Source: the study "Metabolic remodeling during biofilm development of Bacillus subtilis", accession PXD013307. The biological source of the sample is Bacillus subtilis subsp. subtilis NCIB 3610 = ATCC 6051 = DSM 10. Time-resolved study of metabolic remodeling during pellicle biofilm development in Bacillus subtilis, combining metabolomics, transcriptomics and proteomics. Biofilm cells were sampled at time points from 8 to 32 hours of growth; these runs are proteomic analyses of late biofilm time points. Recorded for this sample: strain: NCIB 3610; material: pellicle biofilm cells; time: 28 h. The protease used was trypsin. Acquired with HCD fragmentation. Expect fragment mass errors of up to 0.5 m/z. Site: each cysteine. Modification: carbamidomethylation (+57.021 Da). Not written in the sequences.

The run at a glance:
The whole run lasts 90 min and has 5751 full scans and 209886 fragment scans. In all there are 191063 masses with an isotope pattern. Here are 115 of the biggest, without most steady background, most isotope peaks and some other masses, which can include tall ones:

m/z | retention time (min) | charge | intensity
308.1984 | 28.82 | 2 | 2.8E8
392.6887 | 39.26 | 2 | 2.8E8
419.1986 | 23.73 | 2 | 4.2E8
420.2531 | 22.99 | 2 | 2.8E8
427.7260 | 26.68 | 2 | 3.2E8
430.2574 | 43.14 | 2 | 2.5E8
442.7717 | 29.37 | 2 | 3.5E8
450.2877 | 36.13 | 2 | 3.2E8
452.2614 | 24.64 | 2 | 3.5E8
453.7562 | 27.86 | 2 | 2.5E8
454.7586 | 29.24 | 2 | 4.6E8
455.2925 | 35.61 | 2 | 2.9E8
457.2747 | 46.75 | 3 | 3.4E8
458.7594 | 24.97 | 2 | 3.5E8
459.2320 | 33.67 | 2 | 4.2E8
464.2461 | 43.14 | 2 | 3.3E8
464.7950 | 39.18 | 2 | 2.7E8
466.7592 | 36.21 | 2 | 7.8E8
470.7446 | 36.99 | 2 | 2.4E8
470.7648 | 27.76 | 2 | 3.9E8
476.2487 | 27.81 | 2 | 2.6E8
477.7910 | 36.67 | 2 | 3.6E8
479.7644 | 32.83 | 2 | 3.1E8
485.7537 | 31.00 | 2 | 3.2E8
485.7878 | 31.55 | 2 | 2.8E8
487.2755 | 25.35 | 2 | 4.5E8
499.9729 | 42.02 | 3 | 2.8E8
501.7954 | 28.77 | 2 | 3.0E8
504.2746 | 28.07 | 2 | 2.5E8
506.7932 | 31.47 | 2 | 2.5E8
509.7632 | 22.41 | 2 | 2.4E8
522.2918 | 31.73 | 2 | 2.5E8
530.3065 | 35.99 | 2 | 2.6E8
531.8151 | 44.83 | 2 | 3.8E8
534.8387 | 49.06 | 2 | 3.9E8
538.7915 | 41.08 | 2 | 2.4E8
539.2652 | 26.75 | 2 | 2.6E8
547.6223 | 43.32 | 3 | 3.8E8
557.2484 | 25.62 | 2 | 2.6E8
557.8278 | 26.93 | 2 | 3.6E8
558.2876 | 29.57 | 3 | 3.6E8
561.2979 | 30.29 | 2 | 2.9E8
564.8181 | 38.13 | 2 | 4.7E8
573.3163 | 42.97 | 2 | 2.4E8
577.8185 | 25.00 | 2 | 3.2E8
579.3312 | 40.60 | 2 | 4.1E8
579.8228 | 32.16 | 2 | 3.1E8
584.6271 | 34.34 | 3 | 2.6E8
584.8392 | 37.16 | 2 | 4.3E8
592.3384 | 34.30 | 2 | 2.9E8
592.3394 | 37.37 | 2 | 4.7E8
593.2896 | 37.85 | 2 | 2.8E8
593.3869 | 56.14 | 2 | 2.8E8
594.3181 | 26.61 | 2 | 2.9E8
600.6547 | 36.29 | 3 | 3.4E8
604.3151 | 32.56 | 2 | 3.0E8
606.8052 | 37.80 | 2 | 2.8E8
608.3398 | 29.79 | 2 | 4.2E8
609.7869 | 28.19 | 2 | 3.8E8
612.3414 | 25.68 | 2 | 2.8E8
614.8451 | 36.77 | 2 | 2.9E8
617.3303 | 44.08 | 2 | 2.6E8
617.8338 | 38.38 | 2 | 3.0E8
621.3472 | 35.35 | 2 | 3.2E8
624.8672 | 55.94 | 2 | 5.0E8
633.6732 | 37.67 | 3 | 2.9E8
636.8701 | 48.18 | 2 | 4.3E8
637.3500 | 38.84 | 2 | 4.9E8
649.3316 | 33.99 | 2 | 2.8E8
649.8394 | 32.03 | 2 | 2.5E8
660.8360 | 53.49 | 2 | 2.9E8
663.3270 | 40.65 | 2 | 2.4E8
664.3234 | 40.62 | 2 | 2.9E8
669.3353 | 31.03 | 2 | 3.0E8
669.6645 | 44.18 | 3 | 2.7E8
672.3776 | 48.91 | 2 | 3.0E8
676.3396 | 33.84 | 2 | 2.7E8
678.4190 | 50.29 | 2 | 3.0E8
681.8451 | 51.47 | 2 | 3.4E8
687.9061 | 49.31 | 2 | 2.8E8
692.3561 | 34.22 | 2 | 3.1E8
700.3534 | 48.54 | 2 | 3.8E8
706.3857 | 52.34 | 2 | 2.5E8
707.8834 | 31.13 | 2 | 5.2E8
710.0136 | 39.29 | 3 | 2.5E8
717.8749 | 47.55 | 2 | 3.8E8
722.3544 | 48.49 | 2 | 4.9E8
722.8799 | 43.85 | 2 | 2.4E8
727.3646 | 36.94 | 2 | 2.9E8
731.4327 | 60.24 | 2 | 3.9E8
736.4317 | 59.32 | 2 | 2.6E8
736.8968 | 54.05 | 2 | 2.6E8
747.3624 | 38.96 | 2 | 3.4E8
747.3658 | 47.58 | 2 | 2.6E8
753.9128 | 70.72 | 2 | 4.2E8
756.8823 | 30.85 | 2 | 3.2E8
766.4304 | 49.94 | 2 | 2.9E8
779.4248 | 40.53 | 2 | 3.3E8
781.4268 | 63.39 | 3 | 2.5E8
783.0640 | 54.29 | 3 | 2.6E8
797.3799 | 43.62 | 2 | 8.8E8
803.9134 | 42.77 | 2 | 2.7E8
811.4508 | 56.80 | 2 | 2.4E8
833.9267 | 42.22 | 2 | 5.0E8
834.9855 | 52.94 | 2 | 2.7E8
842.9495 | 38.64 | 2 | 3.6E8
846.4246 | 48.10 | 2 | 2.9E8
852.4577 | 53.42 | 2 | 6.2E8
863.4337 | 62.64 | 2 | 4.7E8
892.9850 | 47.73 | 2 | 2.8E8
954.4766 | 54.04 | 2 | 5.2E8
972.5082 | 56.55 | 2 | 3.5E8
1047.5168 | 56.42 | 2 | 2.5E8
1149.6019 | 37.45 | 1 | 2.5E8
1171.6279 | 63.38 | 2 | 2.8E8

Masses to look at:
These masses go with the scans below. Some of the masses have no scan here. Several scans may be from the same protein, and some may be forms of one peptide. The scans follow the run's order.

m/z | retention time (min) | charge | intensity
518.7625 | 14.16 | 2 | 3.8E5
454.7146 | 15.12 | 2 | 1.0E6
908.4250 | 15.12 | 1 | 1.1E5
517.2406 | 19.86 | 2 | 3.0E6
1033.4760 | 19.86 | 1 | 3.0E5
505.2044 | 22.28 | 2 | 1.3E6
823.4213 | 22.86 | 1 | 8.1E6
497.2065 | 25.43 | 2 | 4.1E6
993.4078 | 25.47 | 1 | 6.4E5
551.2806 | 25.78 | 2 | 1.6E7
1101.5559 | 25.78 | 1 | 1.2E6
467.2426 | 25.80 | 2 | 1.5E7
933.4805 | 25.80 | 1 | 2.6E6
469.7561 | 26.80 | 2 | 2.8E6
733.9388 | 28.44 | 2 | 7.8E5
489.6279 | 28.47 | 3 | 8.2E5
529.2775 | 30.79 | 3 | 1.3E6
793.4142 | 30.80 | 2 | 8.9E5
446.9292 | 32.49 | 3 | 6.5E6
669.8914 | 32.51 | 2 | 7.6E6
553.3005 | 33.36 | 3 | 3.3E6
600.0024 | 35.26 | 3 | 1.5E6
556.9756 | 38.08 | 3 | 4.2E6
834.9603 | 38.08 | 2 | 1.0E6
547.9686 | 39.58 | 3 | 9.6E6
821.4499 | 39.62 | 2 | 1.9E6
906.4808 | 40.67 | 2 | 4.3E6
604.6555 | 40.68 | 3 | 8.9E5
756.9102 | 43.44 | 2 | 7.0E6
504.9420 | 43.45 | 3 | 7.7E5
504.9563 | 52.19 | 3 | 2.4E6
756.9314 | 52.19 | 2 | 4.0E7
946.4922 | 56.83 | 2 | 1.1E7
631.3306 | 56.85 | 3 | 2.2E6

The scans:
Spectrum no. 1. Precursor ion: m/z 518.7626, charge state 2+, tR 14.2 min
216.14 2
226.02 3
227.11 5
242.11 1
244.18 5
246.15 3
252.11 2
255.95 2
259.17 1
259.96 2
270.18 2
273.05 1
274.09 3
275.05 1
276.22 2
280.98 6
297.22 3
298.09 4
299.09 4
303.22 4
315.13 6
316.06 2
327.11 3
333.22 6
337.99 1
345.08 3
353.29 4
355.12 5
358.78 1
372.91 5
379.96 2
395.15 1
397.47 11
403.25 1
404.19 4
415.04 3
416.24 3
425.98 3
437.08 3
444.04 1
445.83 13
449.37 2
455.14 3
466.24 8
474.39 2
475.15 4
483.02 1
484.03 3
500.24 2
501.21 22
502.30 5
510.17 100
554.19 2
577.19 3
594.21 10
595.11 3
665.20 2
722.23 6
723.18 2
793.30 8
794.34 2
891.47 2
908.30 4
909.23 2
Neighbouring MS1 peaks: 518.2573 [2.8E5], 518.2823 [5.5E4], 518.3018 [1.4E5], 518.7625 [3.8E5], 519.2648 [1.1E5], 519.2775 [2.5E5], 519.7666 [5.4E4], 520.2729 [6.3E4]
Best candidate: QDAQQYRK, probability 0.99
Peak labels:
- 510.17: precursor-H2O^2+
- 445.83: b7^2+ or y7-H2O^2+
- 397.47: y6^2+
- 594.21: y4
- 466.24: y3
- 793.30: y6
- 315.13: b3
- 722.23: y5
- 244.18: b2
- 227.11: b2-NH3
- 298.09: b3-NH3
- 303.22: y2
- 908.30: y7
- 226.02: b2-H2O
- 577.19: y4-NH3
- 595.11: y4 iso1
- 794.34: y6 iso1
- 723.18: y5 iso1
- 909.23: y7 iso1

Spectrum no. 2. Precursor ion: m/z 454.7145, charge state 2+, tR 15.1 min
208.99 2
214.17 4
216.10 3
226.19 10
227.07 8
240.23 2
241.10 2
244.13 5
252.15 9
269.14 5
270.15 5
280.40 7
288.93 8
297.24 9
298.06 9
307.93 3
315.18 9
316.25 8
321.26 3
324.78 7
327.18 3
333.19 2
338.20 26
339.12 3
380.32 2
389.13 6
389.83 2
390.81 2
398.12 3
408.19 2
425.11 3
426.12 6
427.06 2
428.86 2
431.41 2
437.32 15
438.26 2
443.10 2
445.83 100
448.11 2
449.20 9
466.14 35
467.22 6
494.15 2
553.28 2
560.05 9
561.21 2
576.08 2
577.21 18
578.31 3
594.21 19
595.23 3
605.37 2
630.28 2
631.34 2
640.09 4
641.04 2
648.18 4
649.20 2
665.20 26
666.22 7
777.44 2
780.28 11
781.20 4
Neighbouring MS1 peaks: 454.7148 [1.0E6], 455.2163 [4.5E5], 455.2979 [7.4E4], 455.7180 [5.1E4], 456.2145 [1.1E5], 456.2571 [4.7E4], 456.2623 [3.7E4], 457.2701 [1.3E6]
Compared with scan 1, this peptide measures about 128.10 Da lighter. The peaks in common include scan 1's b2 and b3. Shifted by that mass: that scan's y3 to 338.20 (y2 here), y4 to 466.14 (y3 here), y5 to 594.21 (y4 here), y6 to 665.20 (y5 here), y7 to 780.28 (y6 here).
Best candidate: QDAQQYR, probability 0.99
Peak labels:
- 445.83: precursor-H2O^2+
- 466.14: y3
- 665.20: y5
- 338.20: y2
- 594.21: y4
- 577.21: y4-NH3
- 780.28: y6
- 298.06: b3-NH3
- 315.18: b3
- 449.20: y3-NH3
- 666.22: y5 iso1
- 426.12: b4-NH3
- 467.22: y3 iso1
- 244.13: b2
- 781.20: y6 iso1
- 578.31: y4-NH3 iso1
- 595.23: y4 iso1
- 425.11: b4-H2O
- 216.10: a2
- 443.10: b4
- 448.11: y3-H2O
- 427.06: b4-NH3 iso1

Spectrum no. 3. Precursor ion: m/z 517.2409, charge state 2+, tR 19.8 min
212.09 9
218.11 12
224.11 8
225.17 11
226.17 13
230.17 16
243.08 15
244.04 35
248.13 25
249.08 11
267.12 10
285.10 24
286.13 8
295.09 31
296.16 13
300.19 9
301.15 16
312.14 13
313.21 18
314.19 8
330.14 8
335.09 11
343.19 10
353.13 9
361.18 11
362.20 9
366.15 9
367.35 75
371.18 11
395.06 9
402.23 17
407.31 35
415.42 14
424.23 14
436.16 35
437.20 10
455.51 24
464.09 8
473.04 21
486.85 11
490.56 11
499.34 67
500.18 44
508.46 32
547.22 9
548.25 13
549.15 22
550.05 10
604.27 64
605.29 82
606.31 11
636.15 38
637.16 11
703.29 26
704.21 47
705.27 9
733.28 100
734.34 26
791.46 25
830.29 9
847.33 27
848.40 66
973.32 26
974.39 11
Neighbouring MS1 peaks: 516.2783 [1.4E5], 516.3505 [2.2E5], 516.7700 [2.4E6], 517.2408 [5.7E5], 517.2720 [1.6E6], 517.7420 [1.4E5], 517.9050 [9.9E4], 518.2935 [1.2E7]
Best candidate: ADNPSLTCR, probability 0.99
Peak labels:
- 733.28: y6
- 367.35: y6^2+
- 636.15: y5
- 436.16: y3
- 508.46: precursor-H2O^2+
- 847.33: y7
- 734.34: y6 iso1
- 549.15: y4
- 301.15: b3
- 424.23: y7^2+
- 335.09: y2
- 637.16: y5 iso1
- 437.20: y3 iso1
- 550.05: y4 iso1
- 830.29: y7-NH3

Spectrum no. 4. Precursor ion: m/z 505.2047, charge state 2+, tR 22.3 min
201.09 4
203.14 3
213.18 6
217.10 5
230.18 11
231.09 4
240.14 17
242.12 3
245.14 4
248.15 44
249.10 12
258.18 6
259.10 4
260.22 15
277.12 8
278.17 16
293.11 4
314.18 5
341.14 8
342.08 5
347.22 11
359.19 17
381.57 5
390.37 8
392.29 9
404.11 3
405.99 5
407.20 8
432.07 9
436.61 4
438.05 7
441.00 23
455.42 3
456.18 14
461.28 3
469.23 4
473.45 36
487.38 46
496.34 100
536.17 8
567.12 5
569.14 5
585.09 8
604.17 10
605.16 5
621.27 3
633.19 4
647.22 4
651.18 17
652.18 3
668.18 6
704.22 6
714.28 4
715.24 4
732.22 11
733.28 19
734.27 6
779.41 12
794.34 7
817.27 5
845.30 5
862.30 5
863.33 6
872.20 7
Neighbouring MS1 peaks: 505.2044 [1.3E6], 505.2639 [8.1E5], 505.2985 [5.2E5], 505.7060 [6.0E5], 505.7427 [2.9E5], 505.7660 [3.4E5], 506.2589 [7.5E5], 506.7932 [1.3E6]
Best candidate: M[+15.9949]EEYYMK, probability 0.99
Peak labels:
- 496.34: precursor-H2O^2+
- 441.00: y3
- 733.28: y5
- 278.17: y2
- 260.22: y2-H2O
- 732.22: b5
- 604.17: y4
- 277.12: b2
- 734.27: y5 iso1
- 863.33: b6
- 405.99: b3
- 605.16: y4 iso1
- 569.14: b4
- 862.30: y6
- 714.28: b5-H2O

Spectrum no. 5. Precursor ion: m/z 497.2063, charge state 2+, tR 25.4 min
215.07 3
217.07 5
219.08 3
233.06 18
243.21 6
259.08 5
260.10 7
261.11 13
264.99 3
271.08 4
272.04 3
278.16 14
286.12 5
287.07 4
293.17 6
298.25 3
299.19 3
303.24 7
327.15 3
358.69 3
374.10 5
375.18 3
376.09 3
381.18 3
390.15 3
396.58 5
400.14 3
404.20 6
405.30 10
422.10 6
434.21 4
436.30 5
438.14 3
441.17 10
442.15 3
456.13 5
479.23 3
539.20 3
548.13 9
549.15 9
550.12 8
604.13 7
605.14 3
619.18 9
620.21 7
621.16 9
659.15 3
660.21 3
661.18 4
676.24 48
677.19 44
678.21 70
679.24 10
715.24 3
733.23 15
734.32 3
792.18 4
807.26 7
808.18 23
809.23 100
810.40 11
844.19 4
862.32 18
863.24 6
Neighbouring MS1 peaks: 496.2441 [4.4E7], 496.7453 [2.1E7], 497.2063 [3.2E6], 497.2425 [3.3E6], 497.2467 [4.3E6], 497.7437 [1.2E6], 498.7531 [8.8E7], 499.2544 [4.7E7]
Relative to scan 4, this peptide measures about 16.00 Da lighter. The peaks in common include scan 4's y2, y3, y5 and y6. Shifted by that mass: scan 4's b3 to 390.15.
Best candidate: MEEYYMK, probability 0.90
Peak labels:
- 233.06: a2
- 862.32: y6
- 733.23: y5
- 278.16: y2
- 261.11: b2 or y2-NH3
- 441.17: y3
- 260.10: y2-H2O
- 863.24: y6 iso1
- 390.15: b3
- 734.32: y5 iso1
- 442.15: y3 iso1
- 715.24: y5-H2O

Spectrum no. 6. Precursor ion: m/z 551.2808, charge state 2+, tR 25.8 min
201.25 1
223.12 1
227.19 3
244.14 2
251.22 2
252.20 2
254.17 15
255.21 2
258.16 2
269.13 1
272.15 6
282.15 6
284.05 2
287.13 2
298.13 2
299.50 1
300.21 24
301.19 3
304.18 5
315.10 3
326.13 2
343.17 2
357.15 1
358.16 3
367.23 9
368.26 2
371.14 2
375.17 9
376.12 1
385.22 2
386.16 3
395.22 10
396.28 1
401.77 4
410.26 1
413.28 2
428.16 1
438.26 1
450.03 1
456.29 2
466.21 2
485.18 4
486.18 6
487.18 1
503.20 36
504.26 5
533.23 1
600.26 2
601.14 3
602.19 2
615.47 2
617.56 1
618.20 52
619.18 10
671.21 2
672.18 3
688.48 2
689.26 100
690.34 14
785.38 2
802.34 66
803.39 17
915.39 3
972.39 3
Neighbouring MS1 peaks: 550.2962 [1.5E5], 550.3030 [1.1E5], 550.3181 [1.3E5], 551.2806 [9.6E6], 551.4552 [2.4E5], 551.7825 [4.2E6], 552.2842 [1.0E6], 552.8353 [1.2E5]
Best candidate: EGILADQAER, probability 0.99
Peak labels:
- 689.26: y6
- 802.34: y7
- 618.20: y5
- 503.20: y4
- 300.21: b3
- 803.39: y7 iso1
- 690.34: y6 iso1
- 619.18: y5 iso1
- 395.22: b4-H2O
- 375.17: y3
- 282.15: b3-H2O
- 486.18: y4-NH3
- 272.15: a3
- 304.18: y2
- 504.26: y4 iso1
- 485.18: y4-H2O
- 401.77: y7^2+
- 915.39: y8
- 672.18: y6-NH3
- 601.14: y5-NH3
- 358.16: y3-NH3
- 972.39: y9
- 456.29: a5
- 287.13: y2-NH3
- 466.21: b5-H2O
- 396.28: b4-H2O iso1
- 487.18: y4-NH3 iso1
- 376.12: y3 iso1

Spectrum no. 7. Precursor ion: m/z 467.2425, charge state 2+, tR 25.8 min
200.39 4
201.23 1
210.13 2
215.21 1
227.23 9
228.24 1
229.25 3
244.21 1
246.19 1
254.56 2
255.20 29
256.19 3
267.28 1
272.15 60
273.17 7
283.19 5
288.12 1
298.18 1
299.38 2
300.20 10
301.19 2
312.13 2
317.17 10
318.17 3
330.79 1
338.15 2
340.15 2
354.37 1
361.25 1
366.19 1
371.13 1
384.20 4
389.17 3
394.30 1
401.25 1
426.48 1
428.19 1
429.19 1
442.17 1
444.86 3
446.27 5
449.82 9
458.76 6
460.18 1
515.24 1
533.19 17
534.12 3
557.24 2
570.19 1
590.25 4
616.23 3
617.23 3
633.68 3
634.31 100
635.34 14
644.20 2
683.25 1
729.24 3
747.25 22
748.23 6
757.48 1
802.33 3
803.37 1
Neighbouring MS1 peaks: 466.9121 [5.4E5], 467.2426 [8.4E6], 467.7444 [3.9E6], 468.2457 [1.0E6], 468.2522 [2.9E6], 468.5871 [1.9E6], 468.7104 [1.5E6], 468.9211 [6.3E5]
Best candidate: WITSEAAR, probability 0.99
Peak labels:
- 634.31: y6
- 272.15: a2
- 747.25: y7
- 533.19: y5
- 635.34: y6 iso1
- 300.20: b2
- 317.17: y3
- 748.23: y7 iso1
- 446.27: y4
- 384.20: b3-NH3
- 616.23: y6-H2O
- 534.12: y5 iso1

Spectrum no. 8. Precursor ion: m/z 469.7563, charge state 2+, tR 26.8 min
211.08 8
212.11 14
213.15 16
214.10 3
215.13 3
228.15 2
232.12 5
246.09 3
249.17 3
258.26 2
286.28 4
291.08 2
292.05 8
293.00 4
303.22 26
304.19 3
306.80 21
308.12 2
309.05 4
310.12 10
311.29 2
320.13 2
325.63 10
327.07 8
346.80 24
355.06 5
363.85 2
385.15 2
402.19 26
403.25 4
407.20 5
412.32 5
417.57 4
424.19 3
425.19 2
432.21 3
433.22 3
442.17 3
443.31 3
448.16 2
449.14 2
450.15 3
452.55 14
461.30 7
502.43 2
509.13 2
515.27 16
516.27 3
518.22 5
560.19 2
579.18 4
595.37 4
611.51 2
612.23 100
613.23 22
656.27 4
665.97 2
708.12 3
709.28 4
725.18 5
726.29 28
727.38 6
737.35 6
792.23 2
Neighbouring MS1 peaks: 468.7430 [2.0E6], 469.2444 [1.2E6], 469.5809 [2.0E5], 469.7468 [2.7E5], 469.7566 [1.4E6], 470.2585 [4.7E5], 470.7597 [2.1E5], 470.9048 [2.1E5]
Best candidate: DPNPLVAGR, probability 0.99
Peak labels:
- 612.23: y6
- 726.29: y7
- 402.19: y4
- 303.22: y3
- 613.23: y6 iso1
- 306.80: y6^2+
- 515.27: y5
- 213.15: b2
- 310.12: b3-NH3
- 327.07: b3
- 727.38: y7 iso1
- 232.12: y2
- 407.20: b4-NH3
- 309.05: b3-H2O
- 403.25: y4 iso1
- 424.19: b4
- 516.27: y5 iso1
- 385.15: y4-NH3

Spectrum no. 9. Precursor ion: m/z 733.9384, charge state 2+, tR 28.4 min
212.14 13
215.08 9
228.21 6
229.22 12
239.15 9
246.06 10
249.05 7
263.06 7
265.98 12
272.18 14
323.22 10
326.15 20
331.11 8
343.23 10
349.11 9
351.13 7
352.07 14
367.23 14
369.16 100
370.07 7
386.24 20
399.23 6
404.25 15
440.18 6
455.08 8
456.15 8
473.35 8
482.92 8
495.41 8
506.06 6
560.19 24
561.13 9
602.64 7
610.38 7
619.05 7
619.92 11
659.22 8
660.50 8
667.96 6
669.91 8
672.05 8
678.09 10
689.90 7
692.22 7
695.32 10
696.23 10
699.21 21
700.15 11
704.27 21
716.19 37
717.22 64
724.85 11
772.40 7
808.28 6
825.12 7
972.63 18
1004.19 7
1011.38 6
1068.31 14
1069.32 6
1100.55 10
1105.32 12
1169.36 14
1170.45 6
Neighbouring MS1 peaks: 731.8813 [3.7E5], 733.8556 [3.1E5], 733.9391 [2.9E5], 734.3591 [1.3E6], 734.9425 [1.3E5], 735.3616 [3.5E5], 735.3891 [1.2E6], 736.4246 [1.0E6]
Best candidate: KTHQSILVGVGTVK, probability 0.99
Peak labels:
- 560.19: y6
- 386.24: y4-H2O
- 972.63: y10
- 404.25: y4
- 367.23: b3
- 212.14: b2-H2O
- 229.22: y2-NH3
- 724.85: precursor-H2O^2+
- 246.06: y2
- 1100.55: y11
- 695.32: b6
- 349.11: b3-H2O
- 561.13: y6 iso1
- 495.41: b4
- 482.92: b9^2+
- 669.91: y13^2+
- 772.40: y8
- 610.38: y12-H2O^2+
- 228.21: y2-H2O

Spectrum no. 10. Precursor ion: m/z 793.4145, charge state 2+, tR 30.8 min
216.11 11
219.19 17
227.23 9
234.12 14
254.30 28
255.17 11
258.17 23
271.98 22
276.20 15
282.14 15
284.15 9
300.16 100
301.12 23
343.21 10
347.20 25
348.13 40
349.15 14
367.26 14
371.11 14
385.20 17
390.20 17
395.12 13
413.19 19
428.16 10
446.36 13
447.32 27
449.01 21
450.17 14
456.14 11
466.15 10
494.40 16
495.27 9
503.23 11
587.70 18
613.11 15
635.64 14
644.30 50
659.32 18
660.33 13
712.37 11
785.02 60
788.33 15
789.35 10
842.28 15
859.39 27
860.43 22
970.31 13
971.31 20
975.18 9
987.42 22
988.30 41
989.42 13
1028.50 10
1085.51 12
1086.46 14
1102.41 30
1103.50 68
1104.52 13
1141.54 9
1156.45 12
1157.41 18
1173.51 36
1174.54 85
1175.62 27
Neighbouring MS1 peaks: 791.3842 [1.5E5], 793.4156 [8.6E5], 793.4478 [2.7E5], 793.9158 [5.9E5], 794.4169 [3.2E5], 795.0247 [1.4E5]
Relative to scan 6, this peptide measures about 484.27 Da heavier. Shared peaks include scan 6's b3. Moved by the same mass: that scan's y2 to 788.33 (y6 here), y3 to 859.39 (y7 here), y4 to 987.42 (y8 here), y5 to 1102.41 (y9 here), y6 to 1173.51 (y10 here).
Best candidate: EGILADQAERLNEK, probability 0.99
Peak labels:
- 300.16: b3
- 644.30: y11^2+
- 1173.51: y10
- 1102.41: y9
- 859.39: y7
- 987.42: y8
- 413.19: b4
- 659.32: y5
- 385.20: a4
- 390.20: y3
- 494.40: y8^2+
- 282.14: b3-H2O
- 276.20: y2
- 788.33: y6
- 395.12: b4-H2O
- 1156.45: y10-NH3
- 456.14: a5
- 503.23: y4
- 466.15: b5-H2O

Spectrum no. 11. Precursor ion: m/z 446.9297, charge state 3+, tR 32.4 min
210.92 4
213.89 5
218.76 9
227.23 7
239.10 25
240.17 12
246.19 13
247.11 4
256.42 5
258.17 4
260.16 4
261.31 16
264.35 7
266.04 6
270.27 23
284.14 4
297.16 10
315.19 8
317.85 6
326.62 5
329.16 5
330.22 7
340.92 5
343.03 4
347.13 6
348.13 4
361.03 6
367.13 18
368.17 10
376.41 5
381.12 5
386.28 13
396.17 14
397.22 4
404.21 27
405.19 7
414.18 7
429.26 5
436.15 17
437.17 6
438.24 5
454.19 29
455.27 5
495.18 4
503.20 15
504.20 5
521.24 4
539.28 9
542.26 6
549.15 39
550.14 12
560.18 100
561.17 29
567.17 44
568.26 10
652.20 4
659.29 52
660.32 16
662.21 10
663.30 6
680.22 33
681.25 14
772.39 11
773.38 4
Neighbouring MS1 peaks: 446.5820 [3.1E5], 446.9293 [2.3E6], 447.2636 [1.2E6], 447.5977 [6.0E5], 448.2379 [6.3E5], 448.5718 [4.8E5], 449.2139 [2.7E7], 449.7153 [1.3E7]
Against scan 9, this peptide measures about 128.09 Da lighter. Shared peaks include that scan's y2, y4, y6 and y8. Shifted by that mass: scan 9's b3 to 239.10 (b2 here), b4 to 367.13 (b3 here), b6 to 567.17 (b5 here).
Best candidate: THQSILVGVGTVK, probability 0.99
Peak labels:
- 560.18: y6
- 659.29: y7
- 567.17: b5
- 549.15: b5-H2O
- 680.22: b6
- 561.17: y6 iso1
- 454.19: b4
- 404.21: y4
- 239.10: b2
- 367.13: b3
- 436.15: b4-H2O
- 660.32: y7 iso1
- 503.20: y5
- 681.25: b6 iso1
- 246.19: y2
- 550.14: b5-H2O iso1
- 772.39: y8
- 568.26: b5 iso1
- 405.19: y4 iso1
- 347.13: y3
- 329.16: y3-H2O
- 455.27: b4 iso1
- 504.20: y5 iso1
- 773.38: y8 iso1

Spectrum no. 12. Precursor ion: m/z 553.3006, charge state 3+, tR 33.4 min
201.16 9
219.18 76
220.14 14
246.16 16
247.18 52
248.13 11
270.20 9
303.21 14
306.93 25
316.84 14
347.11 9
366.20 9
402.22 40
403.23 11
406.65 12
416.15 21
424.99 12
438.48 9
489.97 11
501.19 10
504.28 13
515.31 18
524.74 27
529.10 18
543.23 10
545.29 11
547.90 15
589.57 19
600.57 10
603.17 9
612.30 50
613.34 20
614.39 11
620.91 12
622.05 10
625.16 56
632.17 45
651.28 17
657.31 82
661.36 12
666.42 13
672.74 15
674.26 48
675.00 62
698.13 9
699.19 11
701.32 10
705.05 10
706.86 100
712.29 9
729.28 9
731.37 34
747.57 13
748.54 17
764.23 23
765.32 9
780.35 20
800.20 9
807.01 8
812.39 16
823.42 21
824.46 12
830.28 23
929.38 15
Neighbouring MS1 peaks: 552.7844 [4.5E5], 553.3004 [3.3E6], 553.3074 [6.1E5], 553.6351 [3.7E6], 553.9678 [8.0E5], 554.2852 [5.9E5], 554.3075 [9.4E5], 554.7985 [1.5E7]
Compared with scan 8, this peptide measures about 719.38 Da heavier. Recurring here: scan 8's y3, y4, y5 and y6.
Best candidate: VFVAM[+15.9949]RDPNPLVAGR, probability 0.99
Peak labels:
- 706.86: y13^2+
- 657.31: y12^2+
- 219.18: a2
- 247.18: b2
- 612.30: y6
- 402.22: y4
- 823.42: y8
- 613.34: y6 iso1
- 780.35: y14^2+
- 515.31: y5
- 547.90: y10^2+
- 303.21: y3
- 824.46: y8 iso1
- 403.23: y4 iso1

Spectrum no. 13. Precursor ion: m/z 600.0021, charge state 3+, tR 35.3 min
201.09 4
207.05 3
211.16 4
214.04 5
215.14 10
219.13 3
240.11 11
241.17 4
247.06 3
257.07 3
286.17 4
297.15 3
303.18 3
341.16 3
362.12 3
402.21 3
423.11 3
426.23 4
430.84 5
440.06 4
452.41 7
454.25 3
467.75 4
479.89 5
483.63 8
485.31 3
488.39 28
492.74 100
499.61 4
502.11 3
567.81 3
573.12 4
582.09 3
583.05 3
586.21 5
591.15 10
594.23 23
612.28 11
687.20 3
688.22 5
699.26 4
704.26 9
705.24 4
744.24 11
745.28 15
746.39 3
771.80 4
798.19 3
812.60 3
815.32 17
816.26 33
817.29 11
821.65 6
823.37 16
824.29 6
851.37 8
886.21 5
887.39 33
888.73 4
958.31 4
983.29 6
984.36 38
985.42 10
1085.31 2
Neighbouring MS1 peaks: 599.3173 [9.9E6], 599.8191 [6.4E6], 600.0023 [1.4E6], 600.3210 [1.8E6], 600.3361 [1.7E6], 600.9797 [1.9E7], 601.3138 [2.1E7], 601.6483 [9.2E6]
Relative to scan 8, the neutral mass is about 859.49 Da heavier. The peaks in common include that scan's y3, y4 and y6.
Best candidate: RVFVAMRDPNPLVAGR, probability 0.99
Peak labels:
- 488.39: b8^2+
- 823.37: y8
- 612.28: y6
- 215.14: y2-NH3
- 704.26: b6
- 824.29: y8 iso1
- 214.04: y2-H2O
- 771.80: y14^2+
- 573.12: b5
- 705.24: b6 iso1
- 402.21: y4
- 303.18: y3
- 502.11: b4

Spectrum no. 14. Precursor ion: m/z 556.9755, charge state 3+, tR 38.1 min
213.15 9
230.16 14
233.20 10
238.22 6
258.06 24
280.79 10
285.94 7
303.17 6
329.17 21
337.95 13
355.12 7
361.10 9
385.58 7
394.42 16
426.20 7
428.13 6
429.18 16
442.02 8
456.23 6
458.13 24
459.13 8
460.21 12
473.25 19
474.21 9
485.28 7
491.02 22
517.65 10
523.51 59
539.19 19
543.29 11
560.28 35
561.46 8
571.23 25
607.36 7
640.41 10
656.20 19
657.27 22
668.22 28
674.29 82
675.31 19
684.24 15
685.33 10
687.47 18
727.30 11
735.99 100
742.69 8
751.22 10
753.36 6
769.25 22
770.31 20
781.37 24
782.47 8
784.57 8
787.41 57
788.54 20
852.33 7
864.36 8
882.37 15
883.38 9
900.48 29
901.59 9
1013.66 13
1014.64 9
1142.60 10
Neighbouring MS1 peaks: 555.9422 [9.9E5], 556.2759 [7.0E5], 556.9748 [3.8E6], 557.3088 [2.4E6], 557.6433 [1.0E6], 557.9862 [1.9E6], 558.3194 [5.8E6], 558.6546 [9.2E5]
Best candidate: TPPCAELIINSGIKR, probability 0.99
Peak labels:
- 735.99: y13^2+
- 674.29: y6
- 523.51: y14^3+
- 787.41: y7
- 560.28: y5
- 900.48: y8
- 657.27: y6-NH3
- 769.25: b7
- 788.54: y7 iso1
- 473.25: y4
- 656.20: b6
- 675.31: y6 iso1
- 687.47: y12^2+
- 394.42: y7^2+
- 882.37: b8
- 1013.66: y9
- 543.29: y5-NH3
- 280.79: y5^2+
- 1142.60: y10
- 883.38: b8 iso1
- 901.59: y8 iso1
- 1014.64: y9 iso1
- 784.57: y14^2+
- 561.46: y5 iso1
- 864.36: b8-H2O
- 607.36: y11^2+
- 303.17: y2
- 428.13: a4

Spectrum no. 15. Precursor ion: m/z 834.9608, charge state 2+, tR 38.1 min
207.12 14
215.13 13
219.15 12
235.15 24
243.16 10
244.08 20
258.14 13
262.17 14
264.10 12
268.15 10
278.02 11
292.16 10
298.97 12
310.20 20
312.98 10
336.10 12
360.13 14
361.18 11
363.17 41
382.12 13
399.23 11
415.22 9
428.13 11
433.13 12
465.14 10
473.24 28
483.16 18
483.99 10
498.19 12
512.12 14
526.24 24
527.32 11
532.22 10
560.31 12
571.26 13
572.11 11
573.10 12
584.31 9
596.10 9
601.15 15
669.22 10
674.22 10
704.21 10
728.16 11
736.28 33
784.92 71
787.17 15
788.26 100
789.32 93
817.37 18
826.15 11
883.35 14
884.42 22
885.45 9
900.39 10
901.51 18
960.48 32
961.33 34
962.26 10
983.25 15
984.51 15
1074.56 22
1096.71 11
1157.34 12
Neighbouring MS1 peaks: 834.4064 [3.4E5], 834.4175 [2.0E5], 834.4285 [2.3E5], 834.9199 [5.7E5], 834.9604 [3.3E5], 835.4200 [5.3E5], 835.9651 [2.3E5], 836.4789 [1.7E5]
Same neutral mass as scan 14, at another charge and at about the same time. Shared peaks include that scan's y4, y5, y6, y8, y13^2+ and y14^2+.
Best candidate: TPPCAELIINSGIKR, probability 0.99
Peak labels:
- 784.92: y14^2+
- 736.28: y13^2+
- 473.24: y4
- 560.31: y5
- 399.23: y3-NH3
- 278.02: b3-H2O
- 826.15: precursor-H2O^2+
- 428.13: a4
- 900.39: y8
- 674.22: y6
- 268.15: a3

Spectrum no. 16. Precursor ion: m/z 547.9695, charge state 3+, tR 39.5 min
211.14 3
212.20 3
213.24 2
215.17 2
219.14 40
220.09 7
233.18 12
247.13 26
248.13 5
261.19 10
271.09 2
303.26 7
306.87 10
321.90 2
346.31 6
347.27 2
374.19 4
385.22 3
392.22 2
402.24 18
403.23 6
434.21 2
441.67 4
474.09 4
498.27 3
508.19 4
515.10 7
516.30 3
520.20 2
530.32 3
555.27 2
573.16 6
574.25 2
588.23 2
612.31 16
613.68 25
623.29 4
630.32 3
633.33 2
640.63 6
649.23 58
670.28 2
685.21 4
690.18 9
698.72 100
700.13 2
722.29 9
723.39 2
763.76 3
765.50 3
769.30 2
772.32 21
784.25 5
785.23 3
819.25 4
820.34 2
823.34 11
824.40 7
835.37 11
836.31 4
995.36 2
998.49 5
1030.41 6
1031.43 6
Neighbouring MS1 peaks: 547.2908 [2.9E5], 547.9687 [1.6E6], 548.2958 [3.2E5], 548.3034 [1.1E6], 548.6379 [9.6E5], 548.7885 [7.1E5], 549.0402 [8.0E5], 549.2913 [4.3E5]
Relative to scan 12, this peptide measures about 15.99 Da lighter. Recurring here: that scan's b2, y3, y4, y6 and y8. Shifted by that mass, divided by the ion's charge: that scan's y12^2+ to 649.23, y13^2+ to 698.72, y14^2+ to 772.32.
Best candidate: VFVAMRDPNPLVAGR, probability 0.99
Peak labels:
- 698.72: y13^2+
- 649.23: y12^2+
- 219.14: a2
- 247.13: b2
- 613.68: y11^2+
- 772.32: y14^2+
- 402.24: y4
- 612.31: y6
- 823.34: y8
- 306.87: y6^2+
- 303.26: y3
- 824.40: y8 iso1
- 346.31: b3
- 1030.41: b9
- 403.23: y4 iso1
- 819.25: b7
- 820.34: b7 iso1

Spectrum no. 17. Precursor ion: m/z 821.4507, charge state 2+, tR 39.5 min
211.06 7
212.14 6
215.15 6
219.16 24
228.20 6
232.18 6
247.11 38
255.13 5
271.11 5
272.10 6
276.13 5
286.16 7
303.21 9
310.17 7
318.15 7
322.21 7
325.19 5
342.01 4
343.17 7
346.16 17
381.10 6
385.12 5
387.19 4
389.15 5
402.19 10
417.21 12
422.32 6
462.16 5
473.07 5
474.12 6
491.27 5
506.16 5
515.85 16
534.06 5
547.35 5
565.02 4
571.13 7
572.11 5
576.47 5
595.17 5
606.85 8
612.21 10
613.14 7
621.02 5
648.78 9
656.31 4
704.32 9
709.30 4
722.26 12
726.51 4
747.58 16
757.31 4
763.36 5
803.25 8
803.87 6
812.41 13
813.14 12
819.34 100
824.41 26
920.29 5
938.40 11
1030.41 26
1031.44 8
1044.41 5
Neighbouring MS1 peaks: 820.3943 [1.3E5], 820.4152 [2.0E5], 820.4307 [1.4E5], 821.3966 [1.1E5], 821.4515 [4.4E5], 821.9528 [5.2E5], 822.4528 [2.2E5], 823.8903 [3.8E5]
The same neutral mass as scan 16, at another charge and at about the same time. The peaks in common include scan 16's b2, b3, b7, b9, y3, y4, y6 and y12^2+.
Best candidate: VFVAMRDPNPLVAGR, probability 0.99
Peak labels:
- 819.34: b7
- 247.11: b2
- 1030.41: b9
- 219.16: a2
- 346.16: b3
- 515.85: b9^2+
- 812.41: precursor-H2O^2+
- 813.14: precursor-NH3^2+
- 417.21: b4
- 938.40: y9
- 402.19: y4
- 612.21: y6
- 303.21: y3
- 648.78: y12^2+
- 704.32: b6
- 1031.44: b9 iso1
- 286.16: y3-NH3
- 318.15: a3
- 215.15: y2-NH3
- 232.18: y2
- 385.12: y4-NH3
- 389.15: a4
- 709.30: y7-NH3

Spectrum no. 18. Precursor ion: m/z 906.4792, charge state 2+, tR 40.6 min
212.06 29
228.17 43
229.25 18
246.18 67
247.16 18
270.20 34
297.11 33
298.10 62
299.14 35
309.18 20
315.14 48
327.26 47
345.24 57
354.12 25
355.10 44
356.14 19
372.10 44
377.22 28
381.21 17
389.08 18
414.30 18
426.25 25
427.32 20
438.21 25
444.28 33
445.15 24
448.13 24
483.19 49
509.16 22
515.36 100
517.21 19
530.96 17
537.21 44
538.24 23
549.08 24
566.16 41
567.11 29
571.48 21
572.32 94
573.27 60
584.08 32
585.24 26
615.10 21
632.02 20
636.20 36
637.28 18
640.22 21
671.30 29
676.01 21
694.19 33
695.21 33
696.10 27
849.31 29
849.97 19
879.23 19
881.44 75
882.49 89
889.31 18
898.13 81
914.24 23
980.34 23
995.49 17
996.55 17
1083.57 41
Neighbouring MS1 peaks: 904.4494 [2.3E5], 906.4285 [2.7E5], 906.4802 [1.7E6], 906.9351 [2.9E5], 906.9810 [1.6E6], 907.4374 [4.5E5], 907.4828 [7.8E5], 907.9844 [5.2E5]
Best candidate: QGEGQTESNPLVGAVVVK, probability 0.99
Peak labels:
- 515.36: y5
- 572.32: y6
- 881.44: y9
- 246.18: y2
- 298.10: b3-NH3
- 345.24: y3
- 483.19: b5-NH3
- 315.14: b3
- 327.26: y3-H2O
- 355.10: b4-NH3
- 372.10: b4
- 228.17: y2-H2O
- 297.11: b3-H2O
- 444.28: y4
- 671.30: y7
- 426.25: y4-H2O
- 354.12: b4-H2O
- 914.24: b9-NH3
- 995.49: y10

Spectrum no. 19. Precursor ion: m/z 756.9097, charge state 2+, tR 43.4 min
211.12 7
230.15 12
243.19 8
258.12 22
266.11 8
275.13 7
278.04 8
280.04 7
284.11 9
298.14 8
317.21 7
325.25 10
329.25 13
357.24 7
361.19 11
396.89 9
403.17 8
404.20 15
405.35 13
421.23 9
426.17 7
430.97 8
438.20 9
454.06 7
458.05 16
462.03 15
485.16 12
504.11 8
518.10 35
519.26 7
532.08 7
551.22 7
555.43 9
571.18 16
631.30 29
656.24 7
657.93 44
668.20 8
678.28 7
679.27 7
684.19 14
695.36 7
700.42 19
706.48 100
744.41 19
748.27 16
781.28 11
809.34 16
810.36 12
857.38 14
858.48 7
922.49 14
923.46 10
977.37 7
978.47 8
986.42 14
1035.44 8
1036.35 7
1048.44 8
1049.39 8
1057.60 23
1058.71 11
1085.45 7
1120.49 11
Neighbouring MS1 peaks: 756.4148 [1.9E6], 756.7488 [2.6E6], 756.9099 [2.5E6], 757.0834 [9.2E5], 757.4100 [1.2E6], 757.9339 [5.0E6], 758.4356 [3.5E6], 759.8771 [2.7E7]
Relative to scan 14, this peptide measures about 156.10 Da lighter. The peaks in common include that scan's b6. Shifted by that mass: scan 14's y4 to 317.21 (y3 here), y5 to 404.20 (y4 here), y6 to 518.10 (y5 here), y7 to 631.30 (y6 here), y8 to 744.41 (y7 here).
Best candidate: TPPCAELIINSGIK, probability 0.99
Peak labels:
- 706.48: y13^2+
- 657.93: y12^2+
- 518.10: y5
- 631.30: y6
- 1057.60: y10
- 744.41: y7
- 404.20: y4
- 857.38: y8
- 986.42: y9
- 1058.71: y10 iso1
- 438.20: b4-H2O
- 243.19: y2-NH3
- 278.04: b3-H2O
- 978.47: b9-NH3
- 977.37: b9-H2O
- 519.26: y5 iso1
- 656.24: b6
- 858.48: y8 iso1
- 317.21: y3

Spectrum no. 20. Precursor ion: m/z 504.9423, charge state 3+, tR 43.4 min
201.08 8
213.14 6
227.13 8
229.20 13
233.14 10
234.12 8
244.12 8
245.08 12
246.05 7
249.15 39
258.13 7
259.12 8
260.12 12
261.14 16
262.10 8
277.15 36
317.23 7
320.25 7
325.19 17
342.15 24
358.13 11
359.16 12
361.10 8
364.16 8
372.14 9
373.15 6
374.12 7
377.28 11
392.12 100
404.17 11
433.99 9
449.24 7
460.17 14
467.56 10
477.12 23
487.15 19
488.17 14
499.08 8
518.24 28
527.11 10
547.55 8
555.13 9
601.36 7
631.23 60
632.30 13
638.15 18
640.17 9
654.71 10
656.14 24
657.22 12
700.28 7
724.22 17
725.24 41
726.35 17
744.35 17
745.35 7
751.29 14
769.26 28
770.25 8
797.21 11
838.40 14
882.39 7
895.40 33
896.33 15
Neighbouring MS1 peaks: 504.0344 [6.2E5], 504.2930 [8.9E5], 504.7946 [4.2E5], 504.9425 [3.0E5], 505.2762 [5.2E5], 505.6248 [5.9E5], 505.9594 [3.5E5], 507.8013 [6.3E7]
Same neutral mass as scan 19, at another charge and at about the same time. Shared peaks include scan 19's b6, y3, y4, y5, y6 and y7.
Best candidate: TPPCAELIINSGIK, probability 0.99
Peak labels:
- 631.23: y6
- 769.26: b7
- 518.24: y5
- 656.14: b6
- 638.15: b6-H2O
- 744.35: y7
- 751.29: b7-H2O
- 632.30: y6 iso1
- 260.12: y2
- 657.22: b6 iso1
- 404.17: y4
- 527.11: b5
- 555.13: b10^2+
- 770.25: b7 iso1
- 317.23: y3
- 882.39: b8
- 745.35: y7 iso1

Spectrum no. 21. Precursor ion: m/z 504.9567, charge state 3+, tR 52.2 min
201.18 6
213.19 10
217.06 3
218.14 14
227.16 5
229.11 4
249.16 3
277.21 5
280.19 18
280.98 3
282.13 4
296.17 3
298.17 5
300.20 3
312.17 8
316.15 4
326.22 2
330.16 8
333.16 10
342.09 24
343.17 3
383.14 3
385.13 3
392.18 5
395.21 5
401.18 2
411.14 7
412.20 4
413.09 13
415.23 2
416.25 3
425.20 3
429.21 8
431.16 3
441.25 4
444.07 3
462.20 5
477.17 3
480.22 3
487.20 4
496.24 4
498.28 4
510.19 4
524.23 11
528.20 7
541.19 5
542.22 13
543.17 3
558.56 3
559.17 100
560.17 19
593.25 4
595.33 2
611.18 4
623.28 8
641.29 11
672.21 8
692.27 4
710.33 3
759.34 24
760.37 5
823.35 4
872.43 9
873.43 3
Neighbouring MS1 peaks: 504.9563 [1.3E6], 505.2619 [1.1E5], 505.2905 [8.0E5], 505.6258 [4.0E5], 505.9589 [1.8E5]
Best candidate: VILDTVLSIPEDAK, probability 0.99
Peak labels:
- 559.17: y5
- 759.34: y7
- 560.17: y5 iso1
- 280.19: y5^2+
- 218.14: y2
- 542.22: b5 or y5-NH3
- 641.29: b6
- 524.23: b5-H2O
- 333.16: y3
- 213.19: b2
- 872.43: y8
- 623.28: b6-H2O
- 672.21: y6
- 462.20: y4
- 541.19: y5-H2O
- 298.17: a3
- 760.37: y7 iso1
- 441.25: b4
- 316.15: y3-NH3
- 873.43: y8 iso1
- 326.22: b3

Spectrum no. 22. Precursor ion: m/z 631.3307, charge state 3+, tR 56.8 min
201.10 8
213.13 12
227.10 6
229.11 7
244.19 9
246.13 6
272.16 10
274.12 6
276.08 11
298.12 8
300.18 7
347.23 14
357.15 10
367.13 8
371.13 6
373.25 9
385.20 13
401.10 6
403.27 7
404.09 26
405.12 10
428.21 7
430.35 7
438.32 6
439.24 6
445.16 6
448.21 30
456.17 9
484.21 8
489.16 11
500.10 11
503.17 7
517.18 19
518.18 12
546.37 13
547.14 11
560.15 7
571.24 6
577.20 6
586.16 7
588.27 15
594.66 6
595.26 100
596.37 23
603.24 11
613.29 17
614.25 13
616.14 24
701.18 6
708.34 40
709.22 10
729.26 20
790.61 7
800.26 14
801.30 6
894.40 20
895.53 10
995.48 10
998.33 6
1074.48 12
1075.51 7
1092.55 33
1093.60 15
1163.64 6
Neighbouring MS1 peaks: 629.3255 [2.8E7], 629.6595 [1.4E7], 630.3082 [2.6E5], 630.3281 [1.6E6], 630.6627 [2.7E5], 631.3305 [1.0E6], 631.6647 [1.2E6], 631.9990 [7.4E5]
Best candidate: VICDQIAPTWIFTTAR, probability 0.99
Peak labels:
- 595.26: y5
- 708.34: y6
- 1092.55: y9
- 448.21: y4
- 616.14: b5
- 596.37: y5 iso1
- 729.26: b6
- 894.40: y7
- 588.27: a5
- 1093.60: y9 iso1
- 800.26: b7
- 347.23: y3
- 1074.48: y9-H2O
- 213.13: b2
- 500.10: b9^2+
- 995.48: y8
- 895.53: y7 iso1
- 709.22: y6 iso1
- 373.25: b3
- 298.12: y5^2+
- 229.11: y2-NH3
- 246.13: y2
- 801.30: b7 iso1
- 577.20: y5-H2O
- 1163.64: y10
- 998.33: b9

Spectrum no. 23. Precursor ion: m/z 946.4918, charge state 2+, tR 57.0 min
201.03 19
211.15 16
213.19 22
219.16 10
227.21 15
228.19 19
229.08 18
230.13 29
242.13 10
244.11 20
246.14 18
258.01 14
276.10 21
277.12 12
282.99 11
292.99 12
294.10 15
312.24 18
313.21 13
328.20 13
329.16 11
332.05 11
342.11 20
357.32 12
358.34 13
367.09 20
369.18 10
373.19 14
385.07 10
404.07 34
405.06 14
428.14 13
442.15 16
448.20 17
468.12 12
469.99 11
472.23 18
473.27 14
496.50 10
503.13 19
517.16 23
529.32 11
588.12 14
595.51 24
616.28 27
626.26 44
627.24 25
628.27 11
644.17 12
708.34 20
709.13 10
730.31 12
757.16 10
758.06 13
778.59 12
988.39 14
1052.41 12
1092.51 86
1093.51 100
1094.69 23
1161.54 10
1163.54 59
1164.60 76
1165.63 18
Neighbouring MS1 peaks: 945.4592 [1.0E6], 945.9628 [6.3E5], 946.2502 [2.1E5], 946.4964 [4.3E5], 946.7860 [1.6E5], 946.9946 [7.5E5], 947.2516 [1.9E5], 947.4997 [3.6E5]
The same neutral mass as scan 22, in a different charge state and at about the same time. The peaks in common include that scan's b2, b3, b5, y2, y4, y6, y9 and y10.
Best candidate: VICDQIAPTWIFTTAR, probability 0.99
Peak labels:
- 1092.51: y9
- 1163.54: y10
- 616.28: b5
- 213.19: b2
- 708.34: y6
- 228.19: y2-H2O
- 246.14: y2
- 448.20: y4
- 373.19: b3

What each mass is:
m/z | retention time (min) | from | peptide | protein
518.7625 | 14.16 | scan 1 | QDAQQYRK | ribD
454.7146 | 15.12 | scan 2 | QDAQQYR | ribD
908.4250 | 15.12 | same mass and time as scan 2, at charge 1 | QDAQQYR | ribD
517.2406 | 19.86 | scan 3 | ADNPSLTCR | ribD
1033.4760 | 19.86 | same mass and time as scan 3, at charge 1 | ADNPSLTCR | ribD
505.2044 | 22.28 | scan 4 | M[+15.9949]EEYYMK | ribD
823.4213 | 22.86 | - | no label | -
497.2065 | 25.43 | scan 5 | MEEYYMK | ribD
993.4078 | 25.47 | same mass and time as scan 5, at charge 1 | MEEYYMK | ribD
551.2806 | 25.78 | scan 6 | EGILADQAER | ribD
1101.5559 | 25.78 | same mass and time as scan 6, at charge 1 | EGILADQAER | ribD
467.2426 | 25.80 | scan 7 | WITSEAAR | ribD
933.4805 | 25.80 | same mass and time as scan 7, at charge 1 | WITSEAAR | ribD
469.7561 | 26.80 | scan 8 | DPNPLVAGR | ribD
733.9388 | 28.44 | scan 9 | KTHQSILVGVGTVK | ribD
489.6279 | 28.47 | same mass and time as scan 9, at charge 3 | KTHQSILVGVGTVK | ribD
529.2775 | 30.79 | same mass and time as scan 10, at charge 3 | EGILADQAERLNEK | ribD
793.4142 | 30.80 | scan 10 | EGILADQAERLNEK | ribD
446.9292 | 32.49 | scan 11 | THQSILVGVGTVK | ribD
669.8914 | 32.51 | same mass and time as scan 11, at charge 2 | THQSILVGVGTVK | ribD
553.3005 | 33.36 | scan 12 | VFVAM[+15.9949]RDPNPLVAGR | ribD
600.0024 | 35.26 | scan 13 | RVFVAMRDPNPLVAGR | ribD
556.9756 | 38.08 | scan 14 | TPPCAELIINSGIKR | ribD
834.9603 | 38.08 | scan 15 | TPPCAELIINSGIKR | ribD
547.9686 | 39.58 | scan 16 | VFVAMRDPNPLVAGR | ribD
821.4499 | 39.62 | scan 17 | VFVAMRDPNPLVAGR | ribD
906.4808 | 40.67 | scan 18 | QGEGQTESNPLVGAVVVK | ribD
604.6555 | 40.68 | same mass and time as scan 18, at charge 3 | QGEGQTESNPLVGAVVVK | ribD
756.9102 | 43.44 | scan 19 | TPPCAELIINSGIK | ribD
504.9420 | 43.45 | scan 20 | TPPCAELIINSGIK | ribD
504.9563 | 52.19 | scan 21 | VILDTVLSIPEDAK | ribD
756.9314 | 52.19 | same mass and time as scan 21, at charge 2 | VILDTVLSIPEDAK | ribD
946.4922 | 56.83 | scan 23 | VICDQIAPTWIFTTAR | ribD
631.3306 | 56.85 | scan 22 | VICDQIAPTWIFTTAR | ribD

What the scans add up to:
- Scans 1, 2, 3, 4, 5, 6, 7, 8, 9, 10, 11, 12, 13, 14, 15, 16, 17, 18, 19, 20, 21, 22 and 23: 17 peptides of Riboflavin biosynthesis protein RibD (ribD, P17618). These scans cover residues 1-7, 15-32, 80-109, 123-136, 169-206 and 217-246 of its 361 residues.